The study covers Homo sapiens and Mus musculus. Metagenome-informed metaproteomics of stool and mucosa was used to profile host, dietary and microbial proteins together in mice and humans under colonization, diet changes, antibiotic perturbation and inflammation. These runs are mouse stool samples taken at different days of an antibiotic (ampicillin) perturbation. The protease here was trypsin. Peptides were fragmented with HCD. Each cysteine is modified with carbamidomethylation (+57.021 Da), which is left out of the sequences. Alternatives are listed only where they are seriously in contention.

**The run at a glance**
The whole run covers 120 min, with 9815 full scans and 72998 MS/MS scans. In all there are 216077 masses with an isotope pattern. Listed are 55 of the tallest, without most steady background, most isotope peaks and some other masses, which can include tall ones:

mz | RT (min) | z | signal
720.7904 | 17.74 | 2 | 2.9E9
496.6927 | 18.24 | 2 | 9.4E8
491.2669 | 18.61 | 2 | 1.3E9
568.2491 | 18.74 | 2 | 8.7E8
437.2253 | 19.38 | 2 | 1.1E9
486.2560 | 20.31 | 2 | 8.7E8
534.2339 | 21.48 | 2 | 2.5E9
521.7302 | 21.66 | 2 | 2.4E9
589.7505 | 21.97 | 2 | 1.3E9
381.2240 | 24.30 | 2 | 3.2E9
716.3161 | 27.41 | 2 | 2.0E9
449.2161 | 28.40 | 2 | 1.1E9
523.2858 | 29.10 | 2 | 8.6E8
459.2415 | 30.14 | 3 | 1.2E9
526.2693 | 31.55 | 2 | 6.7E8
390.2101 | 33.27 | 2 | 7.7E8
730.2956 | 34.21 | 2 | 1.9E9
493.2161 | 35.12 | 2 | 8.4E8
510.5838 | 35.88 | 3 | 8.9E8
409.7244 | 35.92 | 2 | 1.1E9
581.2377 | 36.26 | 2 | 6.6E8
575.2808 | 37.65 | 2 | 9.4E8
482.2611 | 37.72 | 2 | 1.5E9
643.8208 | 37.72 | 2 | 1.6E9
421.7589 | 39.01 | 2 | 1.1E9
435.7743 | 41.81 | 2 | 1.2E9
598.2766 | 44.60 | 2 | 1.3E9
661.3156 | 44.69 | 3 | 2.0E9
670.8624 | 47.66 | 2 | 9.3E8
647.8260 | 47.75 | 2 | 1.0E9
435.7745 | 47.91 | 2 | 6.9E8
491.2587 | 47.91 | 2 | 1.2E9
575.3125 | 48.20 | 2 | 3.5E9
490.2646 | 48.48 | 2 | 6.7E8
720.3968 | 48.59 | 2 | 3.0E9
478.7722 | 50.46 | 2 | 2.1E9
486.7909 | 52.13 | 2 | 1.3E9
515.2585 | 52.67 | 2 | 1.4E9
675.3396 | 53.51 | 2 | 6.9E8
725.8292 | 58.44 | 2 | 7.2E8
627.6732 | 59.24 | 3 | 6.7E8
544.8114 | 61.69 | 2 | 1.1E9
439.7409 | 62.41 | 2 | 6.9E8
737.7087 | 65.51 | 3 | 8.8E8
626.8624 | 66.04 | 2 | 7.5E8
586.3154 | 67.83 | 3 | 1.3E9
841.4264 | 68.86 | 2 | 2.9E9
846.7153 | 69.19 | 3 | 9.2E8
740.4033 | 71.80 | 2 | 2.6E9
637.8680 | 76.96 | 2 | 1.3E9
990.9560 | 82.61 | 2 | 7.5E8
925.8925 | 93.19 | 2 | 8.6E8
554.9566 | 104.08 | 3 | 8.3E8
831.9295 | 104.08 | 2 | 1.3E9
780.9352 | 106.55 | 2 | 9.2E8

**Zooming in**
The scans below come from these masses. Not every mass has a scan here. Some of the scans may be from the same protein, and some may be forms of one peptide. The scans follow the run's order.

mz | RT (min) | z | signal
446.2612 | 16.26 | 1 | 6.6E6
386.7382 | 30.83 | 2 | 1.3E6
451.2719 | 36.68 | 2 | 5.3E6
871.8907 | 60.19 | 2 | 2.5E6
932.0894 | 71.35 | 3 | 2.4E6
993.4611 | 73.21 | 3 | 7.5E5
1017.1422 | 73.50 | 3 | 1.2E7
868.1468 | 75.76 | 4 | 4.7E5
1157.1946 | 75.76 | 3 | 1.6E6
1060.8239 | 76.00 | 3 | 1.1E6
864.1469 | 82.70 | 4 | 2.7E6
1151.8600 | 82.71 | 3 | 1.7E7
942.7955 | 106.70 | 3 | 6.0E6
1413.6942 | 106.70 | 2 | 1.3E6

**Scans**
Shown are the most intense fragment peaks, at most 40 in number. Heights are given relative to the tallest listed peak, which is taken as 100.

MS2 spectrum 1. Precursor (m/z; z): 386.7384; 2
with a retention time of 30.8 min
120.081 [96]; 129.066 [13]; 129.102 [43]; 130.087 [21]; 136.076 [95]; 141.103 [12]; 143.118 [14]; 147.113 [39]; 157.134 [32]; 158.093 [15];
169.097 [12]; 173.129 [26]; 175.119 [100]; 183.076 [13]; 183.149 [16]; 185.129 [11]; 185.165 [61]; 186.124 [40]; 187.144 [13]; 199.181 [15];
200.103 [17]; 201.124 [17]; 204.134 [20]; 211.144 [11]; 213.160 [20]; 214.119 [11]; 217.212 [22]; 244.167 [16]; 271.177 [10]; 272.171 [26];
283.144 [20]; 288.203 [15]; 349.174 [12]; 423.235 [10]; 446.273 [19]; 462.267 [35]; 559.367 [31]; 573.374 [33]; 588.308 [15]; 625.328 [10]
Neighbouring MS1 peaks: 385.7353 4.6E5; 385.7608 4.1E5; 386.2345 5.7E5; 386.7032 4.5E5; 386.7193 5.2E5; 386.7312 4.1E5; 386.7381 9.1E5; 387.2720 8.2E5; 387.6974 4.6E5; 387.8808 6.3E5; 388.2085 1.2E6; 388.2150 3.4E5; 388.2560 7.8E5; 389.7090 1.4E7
Possible peptides: no confident match

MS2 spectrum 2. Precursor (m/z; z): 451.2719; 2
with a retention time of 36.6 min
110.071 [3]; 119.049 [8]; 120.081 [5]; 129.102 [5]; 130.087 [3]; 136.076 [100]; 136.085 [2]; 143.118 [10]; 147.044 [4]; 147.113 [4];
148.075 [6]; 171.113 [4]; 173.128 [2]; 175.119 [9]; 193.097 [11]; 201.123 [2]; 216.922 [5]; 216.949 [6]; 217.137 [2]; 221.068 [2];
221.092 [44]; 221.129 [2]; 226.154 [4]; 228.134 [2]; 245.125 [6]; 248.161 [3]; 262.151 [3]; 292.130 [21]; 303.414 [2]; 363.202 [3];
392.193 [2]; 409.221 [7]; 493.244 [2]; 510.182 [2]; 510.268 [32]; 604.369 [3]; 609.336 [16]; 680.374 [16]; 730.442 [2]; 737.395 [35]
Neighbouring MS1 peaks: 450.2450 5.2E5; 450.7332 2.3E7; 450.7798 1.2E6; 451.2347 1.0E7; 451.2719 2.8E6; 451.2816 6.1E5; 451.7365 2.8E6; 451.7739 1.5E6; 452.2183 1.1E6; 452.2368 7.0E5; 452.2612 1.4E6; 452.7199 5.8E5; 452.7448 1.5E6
Possible peptides: unidentified
Several fragments fit a peptide of similar m/z: YGAVTFSR (2+, m/z 450.73): 175.119 = y(1); 221.092 = b(2); 262.151 = y(2); 292.130 = b(3); 409.221 = y(3); 510.268 = y(4); 609.336 = y(5); 680.374 = y(6); 737.395 = y(7)

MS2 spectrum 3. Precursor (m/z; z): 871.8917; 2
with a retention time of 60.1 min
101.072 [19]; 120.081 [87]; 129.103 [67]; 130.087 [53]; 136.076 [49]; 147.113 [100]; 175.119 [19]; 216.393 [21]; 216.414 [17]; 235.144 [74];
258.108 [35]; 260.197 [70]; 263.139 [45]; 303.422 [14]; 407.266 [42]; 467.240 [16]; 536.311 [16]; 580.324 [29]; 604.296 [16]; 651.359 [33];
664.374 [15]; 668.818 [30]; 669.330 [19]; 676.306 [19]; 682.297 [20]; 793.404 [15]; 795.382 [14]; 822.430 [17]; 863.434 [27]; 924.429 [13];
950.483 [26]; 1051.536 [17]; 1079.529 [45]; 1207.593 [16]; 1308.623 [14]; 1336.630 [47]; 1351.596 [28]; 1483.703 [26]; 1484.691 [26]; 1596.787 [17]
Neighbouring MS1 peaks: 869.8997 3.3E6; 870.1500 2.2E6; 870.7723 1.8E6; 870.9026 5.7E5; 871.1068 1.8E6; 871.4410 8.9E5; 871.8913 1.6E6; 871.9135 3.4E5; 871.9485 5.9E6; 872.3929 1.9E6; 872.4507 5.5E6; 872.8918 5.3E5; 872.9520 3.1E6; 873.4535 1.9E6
Possible peptides: {"YVEPTNDEICEAFR": "probable"}
Source protein: Vitamin D-binding protein (Gc, P21614, Mus musculus)
Labelled peaks: 120.081 = F immonium; 235.144 = a(2); 136.076 = Y immonium; 263.139 = b(2); 1351.596 = y(11); 682.297 = y(5); 676.306 = y(11) 2+; 175.119 = y(1); 795.382 = y(6); 924.429 = y(7)

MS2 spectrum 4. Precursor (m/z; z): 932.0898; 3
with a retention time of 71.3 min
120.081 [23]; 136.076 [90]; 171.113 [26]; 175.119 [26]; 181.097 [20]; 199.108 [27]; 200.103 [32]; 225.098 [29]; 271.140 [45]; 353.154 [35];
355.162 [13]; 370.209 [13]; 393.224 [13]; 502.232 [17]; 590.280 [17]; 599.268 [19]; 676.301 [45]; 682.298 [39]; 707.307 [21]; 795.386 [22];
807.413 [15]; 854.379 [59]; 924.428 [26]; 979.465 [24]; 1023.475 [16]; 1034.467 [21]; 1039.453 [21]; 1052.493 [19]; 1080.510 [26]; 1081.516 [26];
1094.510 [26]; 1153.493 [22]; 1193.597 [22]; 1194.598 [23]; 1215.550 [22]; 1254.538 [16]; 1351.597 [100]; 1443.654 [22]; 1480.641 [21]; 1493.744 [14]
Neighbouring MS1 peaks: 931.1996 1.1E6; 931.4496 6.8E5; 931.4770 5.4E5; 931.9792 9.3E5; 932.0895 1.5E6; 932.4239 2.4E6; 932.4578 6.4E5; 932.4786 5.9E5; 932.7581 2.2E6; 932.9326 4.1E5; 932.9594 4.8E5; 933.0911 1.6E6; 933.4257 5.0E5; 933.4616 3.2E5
Compared with scan 3, the neutral mass is about 1051.48 Da heavier. Shared peaks include that scan's y(1), y(5), y(6), y(7), y(11) and y(11) 2+.
Possible peptides: {"SHQPQEFPTYVEPTNDEICEAFR": "secure"}
Source protein: Vitamin D-binding protein (Gc, P21614, Mus musculus)
Labelled peaks: 1351.597 = y(11); 136.076 = Y immonium; 854.379 = b(7); 676.301 = y(11) 2+; 682.298 = y(5); 353.154 = b(3); 225.098 = b(2); 199.108 = internal PT; 175.119 = y(1); 171.113 = internal PT-CO; 924.428 = y(7); 120.081 = F immonium; 795.386 = y(6); 1153.493 = y(9); 1215.550 = b(10); 1443.654 = b(12); 1480.641 = y(12); 1039.453 = y(8); 707.307 = b(6); 1034.467 = b(9)-H2O; 181.097 = internal PT-H2O; 599.268 = b(10)-H2O 2+; 502.232 = internal PQEF; 590.280 = internal PTYVE; 1254.538 = y(10); 355.162 = internal PQE; 393.224 = y(3)

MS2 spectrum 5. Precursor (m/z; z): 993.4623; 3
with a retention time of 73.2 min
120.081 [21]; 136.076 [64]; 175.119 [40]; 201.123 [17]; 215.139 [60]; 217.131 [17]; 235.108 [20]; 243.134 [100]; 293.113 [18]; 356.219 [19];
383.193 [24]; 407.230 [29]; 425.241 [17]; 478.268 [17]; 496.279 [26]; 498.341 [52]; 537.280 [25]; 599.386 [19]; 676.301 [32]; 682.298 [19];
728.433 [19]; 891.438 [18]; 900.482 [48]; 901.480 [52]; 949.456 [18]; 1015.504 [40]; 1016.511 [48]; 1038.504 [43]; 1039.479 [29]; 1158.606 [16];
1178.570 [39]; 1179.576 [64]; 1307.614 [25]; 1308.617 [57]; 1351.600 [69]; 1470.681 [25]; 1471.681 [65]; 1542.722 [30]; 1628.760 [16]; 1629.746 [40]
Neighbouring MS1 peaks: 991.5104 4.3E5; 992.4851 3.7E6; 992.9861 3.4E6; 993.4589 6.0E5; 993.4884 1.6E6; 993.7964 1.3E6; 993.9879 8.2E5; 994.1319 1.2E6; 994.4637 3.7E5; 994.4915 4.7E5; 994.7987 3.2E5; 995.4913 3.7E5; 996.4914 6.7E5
Against scan 4, this peptide measures about 184.12 Da heavier. The peaks in common include scan 4's y(1), y(5), y(11) and y(11) 2+. Shifted by that mass: scan 4's b(3) to 537.280 (b(5) here), b(6) to 891.438 (b(8) here), b(7) to 1038.504 (b(9) here).
Possible peptides: {"ALSHQPQEFPTYVEPTNDEICEAFR": "probable"}
Source protein: Vitamin D-binding protein (Gc, P21614, Mus musculus)
Labelled peaks: 1351.600 = y(11); 136.076 = Y immonium; 1038.504 = b(9); 175.119 = y(1); 676.301 = y(11) 2+; 537.280 = b(5); 120.081 = F immonium; 682.298 = y(5); 891.438 = b(8)

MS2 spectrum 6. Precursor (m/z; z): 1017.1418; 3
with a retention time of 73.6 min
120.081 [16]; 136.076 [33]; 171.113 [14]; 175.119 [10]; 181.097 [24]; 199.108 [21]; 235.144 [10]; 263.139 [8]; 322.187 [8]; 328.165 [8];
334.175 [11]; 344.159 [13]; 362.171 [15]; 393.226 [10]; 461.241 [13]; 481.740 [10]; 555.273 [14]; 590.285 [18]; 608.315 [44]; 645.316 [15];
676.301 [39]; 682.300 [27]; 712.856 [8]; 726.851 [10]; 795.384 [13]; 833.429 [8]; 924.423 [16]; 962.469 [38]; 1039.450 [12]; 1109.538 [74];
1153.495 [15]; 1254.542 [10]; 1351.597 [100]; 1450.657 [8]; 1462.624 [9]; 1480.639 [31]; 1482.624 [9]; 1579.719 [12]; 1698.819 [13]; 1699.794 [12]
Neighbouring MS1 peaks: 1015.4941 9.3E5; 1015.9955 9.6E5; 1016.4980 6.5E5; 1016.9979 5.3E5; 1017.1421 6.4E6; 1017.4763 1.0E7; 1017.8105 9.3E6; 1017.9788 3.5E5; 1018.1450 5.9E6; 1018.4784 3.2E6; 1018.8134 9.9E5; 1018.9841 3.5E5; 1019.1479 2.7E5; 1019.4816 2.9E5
Against scan 5, the neutral mass is about 71.04 Da heavier. Shared peaks include scan 5's y(1), y(5), y(11) and y(11) 2+. Moved by the same mass: that scan's b(5) to 608.315 (b(6) here), b(8) to 962.469 (b(9) here), b(9) to 1109.538 (b(10) here).
Possible peptides: {"AALSHQPQEFPTYVEPTNDEICEAFR": "secure"}
Source protein: Vitamin D-binding protein (Gc, P21614, Mus musculus)
Labelled peaks: 1351.597 = y(11); 1109.538 = b(10); 608.315 = b(6); 676.301 = y(11) 2+; 962.469 = b(9); 136.076 = Y immonium; 1480.639 = y(12); 682.300 = y(5); 181.097 = internal PT-H2O; 199.108 = internal PT; 590.285 = internal PTYVE; 924.423 = y(7); 120.081 = F immonium; 362.171 = internal PTY; 645.316 = b(12)-H2O 2+; 1153.495 = y(9); 171.113 = internal PT-CO; 555.273 = b(10) 2+; 795.384 = y(6); 461.241 = internal PTYV; 1698.819 = b(15); 344.159 = internal PTY-H2O; 1579.719 = y(13); 1039.450 = y(8); 393.226 = y(3); 175.119 = y(1); 726.851 = b(13)-H2O 2+; 481.740 = b(9) 2+; 1254.542 = y(10); 235.144 = internal YV-CO; 1462.624 = y(12)-H2O; 263.139 = internal YV; 322.187 = y(2); 833.429 = b(8)

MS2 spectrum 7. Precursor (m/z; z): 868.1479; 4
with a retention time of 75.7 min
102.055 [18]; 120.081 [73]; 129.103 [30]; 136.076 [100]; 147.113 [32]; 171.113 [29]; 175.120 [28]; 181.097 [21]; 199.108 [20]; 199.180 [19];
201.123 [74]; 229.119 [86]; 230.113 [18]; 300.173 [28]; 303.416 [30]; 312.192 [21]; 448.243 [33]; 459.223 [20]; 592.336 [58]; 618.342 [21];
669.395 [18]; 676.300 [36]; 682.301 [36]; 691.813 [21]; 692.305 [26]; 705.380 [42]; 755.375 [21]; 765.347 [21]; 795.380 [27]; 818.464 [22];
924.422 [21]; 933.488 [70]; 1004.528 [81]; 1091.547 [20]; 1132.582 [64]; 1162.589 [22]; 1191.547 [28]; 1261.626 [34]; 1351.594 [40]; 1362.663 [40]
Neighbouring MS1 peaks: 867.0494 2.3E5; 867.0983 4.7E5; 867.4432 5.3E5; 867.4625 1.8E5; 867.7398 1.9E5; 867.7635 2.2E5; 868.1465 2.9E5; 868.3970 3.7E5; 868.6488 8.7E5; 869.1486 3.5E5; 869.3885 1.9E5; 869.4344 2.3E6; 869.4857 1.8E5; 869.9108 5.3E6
Against scan 6, this peptide measures about 420.16 Da heavier. The peaks in common include scan 6's y(1), y(5), y(6), y(7), y(11) and y(11) 2+. Shifted by that mass, divided by the ion's charge: that scan's b(9) 2+ to 691.813 (b(12) 2+ here), b(10) 2+ to 765.347 (b(13) 2+ here).
Possible peptides: {"LCM[+15.9949]AALSHQPQEFPTYVEPTNDEICEAFR": "probable"}
Source protein: Vitamin D-binding protein (Gc, P21614, Mus musculus)
Labelled peaks: 136.076 = Y immonium; 120.081 = F immonium; 1351.594 = y(11); 676.300 = y(11) 2+; 682.301 = y(5); 175.120 = y(1); 795.380 = y(6); 765.347 = b(13) 2+; 691.813 = b(12) 2+; 924.422 = y(7); 102.055 = E immonium

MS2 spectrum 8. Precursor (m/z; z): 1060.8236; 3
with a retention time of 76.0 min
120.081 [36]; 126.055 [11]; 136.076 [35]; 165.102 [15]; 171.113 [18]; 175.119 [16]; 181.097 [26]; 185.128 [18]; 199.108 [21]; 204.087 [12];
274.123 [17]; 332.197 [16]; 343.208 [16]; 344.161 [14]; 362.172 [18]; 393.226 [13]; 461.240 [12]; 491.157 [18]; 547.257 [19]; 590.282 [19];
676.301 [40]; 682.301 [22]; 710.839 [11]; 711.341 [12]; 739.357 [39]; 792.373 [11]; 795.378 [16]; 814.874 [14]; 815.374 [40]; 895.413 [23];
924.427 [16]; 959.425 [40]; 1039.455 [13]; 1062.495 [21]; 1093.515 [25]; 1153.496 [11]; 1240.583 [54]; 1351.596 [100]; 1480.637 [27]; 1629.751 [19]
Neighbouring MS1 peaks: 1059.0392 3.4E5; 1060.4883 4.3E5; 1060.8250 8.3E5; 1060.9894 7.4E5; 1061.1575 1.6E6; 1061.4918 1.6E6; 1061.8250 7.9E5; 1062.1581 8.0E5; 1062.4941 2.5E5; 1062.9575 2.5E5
Compared with scan 6, the neutral mass is about 131.05 Da heavier. Recurring here: scan 6's y(5), y(6), y(7), y(8), y(9), y(11), y(11) 2+ and y(12). Shifted by that mass, divided by the ion's charge: scan 6's b(6) to 739.357 (b(7) here), b(9) to 1093.515 (b(10) here), b(9) 2+ to 547.257 (b(10) 2+ here), b(10) to 1240.583 (b(11) here).
Possible peptides: {"MAALSHQPQEFPTYVEPTNDEICEAFR": "secure"}
Source protein: Vitamin D-binding protein (Gc, P21614, Mus musculus)
Labelled peaks: 1351.596 = y(11); 1240.583 = b(11); 676.301 = y(11) 2+; 739.357 = b(7); 120.081 = F immonium; 136.076 = Y immonium; 1480.637 = y(12); 181.097 = internal PT-H2O; 1093.515 = b(10); 682.301 = y(5); 199.108 = internal PT; 1062.495 = b(19)-H2O 2+; 590.282 = internal PTYVE; 547.257 = b(10) 2+; 185.128 = internal AL; 362.172 = internal PTY; 171.113 = internal PT-CO; 274.123 = b(3); 175.119 = y(1); 795.378 = y(6); 924.427 = y(7); 344.161 = internal PTY-H2O; 393.226 = y(3); 1039.455 = y(8); 711.341 = b(13)-H2O 2+ isotope; 461.240 = internal PTYV; 1153.496 = y(9); 710.839 = b(13)-H2O 2+; 792.373 = b(14)-H2O 2+

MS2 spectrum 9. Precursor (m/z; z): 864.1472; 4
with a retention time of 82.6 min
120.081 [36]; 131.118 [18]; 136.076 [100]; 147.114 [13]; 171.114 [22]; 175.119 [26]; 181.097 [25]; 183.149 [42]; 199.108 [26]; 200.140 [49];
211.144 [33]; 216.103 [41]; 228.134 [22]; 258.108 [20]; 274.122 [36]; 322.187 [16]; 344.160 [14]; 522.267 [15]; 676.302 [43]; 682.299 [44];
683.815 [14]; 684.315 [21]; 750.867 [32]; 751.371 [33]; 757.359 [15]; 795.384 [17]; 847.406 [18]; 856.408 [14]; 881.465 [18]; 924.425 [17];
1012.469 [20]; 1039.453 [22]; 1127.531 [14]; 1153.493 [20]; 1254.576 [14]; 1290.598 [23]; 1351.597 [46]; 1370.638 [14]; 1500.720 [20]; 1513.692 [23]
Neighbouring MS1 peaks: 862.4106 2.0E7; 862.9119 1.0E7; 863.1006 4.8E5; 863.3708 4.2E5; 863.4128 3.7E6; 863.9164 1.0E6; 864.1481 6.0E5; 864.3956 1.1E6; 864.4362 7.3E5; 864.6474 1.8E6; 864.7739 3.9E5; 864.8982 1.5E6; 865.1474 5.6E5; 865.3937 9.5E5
Compared with scan 7, this peptide measures about 16.00 Da lighter. Shared peaks include scan 7's y(1), y(5), y(6), y(7), y(11) and y(11) 2+. Shifted by that mass, divided by the ion's charge: scan 7's b(12) 2+ to 683.815.
Possible peptides: {"LCMAALSHQPQEFPTYVEPTNDEICEAFR": "secure"}
Source protein: Vitamin D-binding protein (Gc, P21614, Mus musculus)
Labelled peaks: 136.076 = Y immonium; 1351.597 = y(11); 682.299 = y(5); 676.302 = y(11) 2+; 274.122 = b(2); 120.081 = F immonium; 199.108 = internal PT; 175.119 = y(1); 181.097 = internal PT-H2O; 1513.692 = b(13); 171.114 = internal PT-CO; 1039.453 = y(8); 684.315 = b(12) 2+ isotope; 258.108 = internal QE; 1153.493 = y(9); 1012.469 = b(9); 924.425 = y(7); 795.384 = y(6); 322.187 = y(2); 522.267 = y(4); 683.815 = b(12) 2+; 856.408 = b(15) 2+

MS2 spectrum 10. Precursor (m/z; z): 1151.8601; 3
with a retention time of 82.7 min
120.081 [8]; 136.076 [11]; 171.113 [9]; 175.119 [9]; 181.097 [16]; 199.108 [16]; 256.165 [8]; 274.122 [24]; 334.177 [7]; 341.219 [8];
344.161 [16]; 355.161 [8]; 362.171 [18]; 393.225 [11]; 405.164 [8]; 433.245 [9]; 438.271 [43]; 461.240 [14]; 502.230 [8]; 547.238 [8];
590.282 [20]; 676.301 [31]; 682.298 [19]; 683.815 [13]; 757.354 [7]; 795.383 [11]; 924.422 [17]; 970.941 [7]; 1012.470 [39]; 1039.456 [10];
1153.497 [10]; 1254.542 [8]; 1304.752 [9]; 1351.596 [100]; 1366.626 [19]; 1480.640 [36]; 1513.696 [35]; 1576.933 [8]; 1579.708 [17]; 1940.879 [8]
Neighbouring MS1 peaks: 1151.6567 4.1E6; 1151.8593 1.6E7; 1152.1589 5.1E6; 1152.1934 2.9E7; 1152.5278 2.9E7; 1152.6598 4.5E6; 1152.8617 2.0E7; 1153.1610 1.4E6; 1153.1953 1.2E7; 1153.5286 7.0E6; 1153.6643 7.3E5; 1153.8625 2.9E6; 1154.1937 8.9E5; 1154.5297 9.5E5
Same neutral mass as scan 9, at another charge and at about the same time. Recurring here: that scan's y(1), y(5), y(6), y(7), y(8), y(9), y(11) and y(11) 2+.
Possible peptides: {"LCMAALSHQPQEFPTYVEPTNDEICEAFR": "secure"}
Source protein: Vitamin D-binding protein (Gc, P21614, Mus musculus)
Labelled peaks: 1351.596 = y(11); 1012.470 = b(9); 1480.640 = y(12); 1513.696 = b(13); 676.301 = y(11) 2+; 274.122 = b(2); 590.282 = internal PTYVE; 682.298 = y(5); 1366.626 = b(12); 362.171 = internal PTY; 1579.708 = y(13); 924.422 = y(7); 199.108 = internal PT; 181.097 = internal PT-H2O; 344.161 = internal PTY-H2O; 461.240 = internal PTYV; 683.815 = b(12) 2+; 136.076 = Y immonium; 393.225 = y(3); 795.383 = y(6); 1039.456 = y(8); 1153.497 = y(9); 175.119 = y(1); 171.113 = internal PT-CO; 502.230 = internal PQEF; 547.238 = b(5); 1940.879 = y(16); 120.081 = F immonium; 1254.542 = y(10); 355.161 = internal PQE; 405.164 = b(3); 256.165 = internal AAL; 757.354 = b(13) 2+; 970.941 = y(16) 2+

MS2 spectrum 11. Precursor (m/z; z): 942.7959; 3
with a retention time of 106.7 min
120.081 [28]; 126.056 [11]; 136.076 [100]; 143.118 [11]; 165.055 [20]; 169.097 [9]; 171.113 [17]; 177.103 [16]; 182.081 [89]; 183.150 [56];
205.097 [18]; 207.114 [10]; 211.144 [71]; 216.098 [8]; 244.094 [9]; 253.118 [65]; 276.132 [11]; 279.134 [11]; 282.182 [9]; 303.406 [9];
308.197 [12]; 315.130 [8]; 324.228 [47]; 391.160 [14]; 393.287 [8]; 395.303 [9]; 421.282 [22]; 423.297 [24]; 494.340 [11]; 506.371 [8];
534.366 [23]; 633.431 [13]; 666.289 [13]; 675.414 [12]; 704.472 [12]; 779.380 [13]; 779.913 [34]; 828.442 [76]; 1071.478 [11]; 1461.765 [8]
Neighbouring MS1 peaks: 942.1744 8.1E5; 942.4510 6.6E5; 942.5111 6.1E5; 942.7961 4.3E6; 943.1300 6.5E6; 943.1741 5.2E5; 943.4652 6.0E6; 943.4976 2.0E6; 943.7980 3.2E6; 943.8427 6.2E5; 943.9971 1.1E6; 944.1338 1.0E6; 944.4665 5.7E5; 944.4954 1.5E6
Possible peptides: {"GFADQFLYEYSSNYGQAPLPLLVAY": "probable"}
Source protein: Vitamin D-binding protein (Gc, P21614, Mus musculus)
Labelled peaks: 136.076 = Y immonium; 182.081 = y(1); 211.144 = internal PL; 253.118 = y(2); 183.150 = internal PL-CO; 324.228 = internal LPL; 120.081 = F immonium; 423.297 = internal PLLV; 534.366 = internal PLPLL; 421.282 = internal PLPL; 205.097 = b(2); 171.113 = internal VA; 177.103 = a(2); 391.160 = b(4); 666.289 = b(6); 633.431 = internal PLPLLV; 779.380 = b(7); 675.414 = y(6); 308.197 = internal PLP; 1071.478 = b(9); 143.118 = internal VA-CO; 276.132 = b(3); 282.182 = internal APL; 169.097 = internal AP; 244.094 = internal DQ; 216.098 = internal DQ-CO; 315.130 = internal ADQ

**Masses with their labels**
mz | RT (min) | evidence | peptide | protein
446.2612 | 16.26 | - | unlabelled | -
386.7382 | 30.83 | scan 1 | unlabelled | -
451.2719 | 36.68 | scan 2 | unlabelled | -
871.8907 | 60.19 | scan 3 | YVEPTNDEICEAFR | Gc
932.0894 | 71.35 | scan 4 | SHQPQEFPTYVEPTNDEICEAFR | Gc
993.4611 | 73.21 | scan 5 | ALSHQPQEFPTYVEPTNDEICEAFR | Gc
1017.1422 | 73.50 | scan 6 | AALSHQPQEFPTYVEPTNDEICEAFR | Gc
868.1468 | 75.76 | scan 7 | LCM[+15.9949]AALSHQPQEFPTYVEPTNDEICEAFR | Gc
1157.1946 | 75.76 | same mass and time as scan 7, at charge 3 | LCM[+15.9949]AALSHQPQEFPTYVEPTNDEICEAFR | Gc
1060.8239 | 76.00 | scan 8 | MAALSHQPQEFPTYVEPTNDEICEAFR | Gc
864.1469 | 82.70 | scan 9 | LCMAALSHQPQEFPTYVEPTNDEICEAFR | Gc
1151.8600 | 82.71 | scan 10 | LCMAALSHQPQEFPTYVEPTNDEICEAFR | Gc
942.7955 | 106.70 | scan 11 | GFADQFLYEYSSNYGQAPLPLLVAY | Gc
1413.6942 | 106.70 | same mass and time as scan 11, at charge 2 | GFADQFLYEYSSNYGQAPLPLLVAY | Gc

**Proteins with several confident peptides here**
- Scans 3, 4, 5, 6, 7, 8, 9, 10 and 11: 7 peptides of Vitamin D-binding protein (Gc, P21614, Mus musculus). These scans cover residues 121-149 and 154-178 of its 476 residues.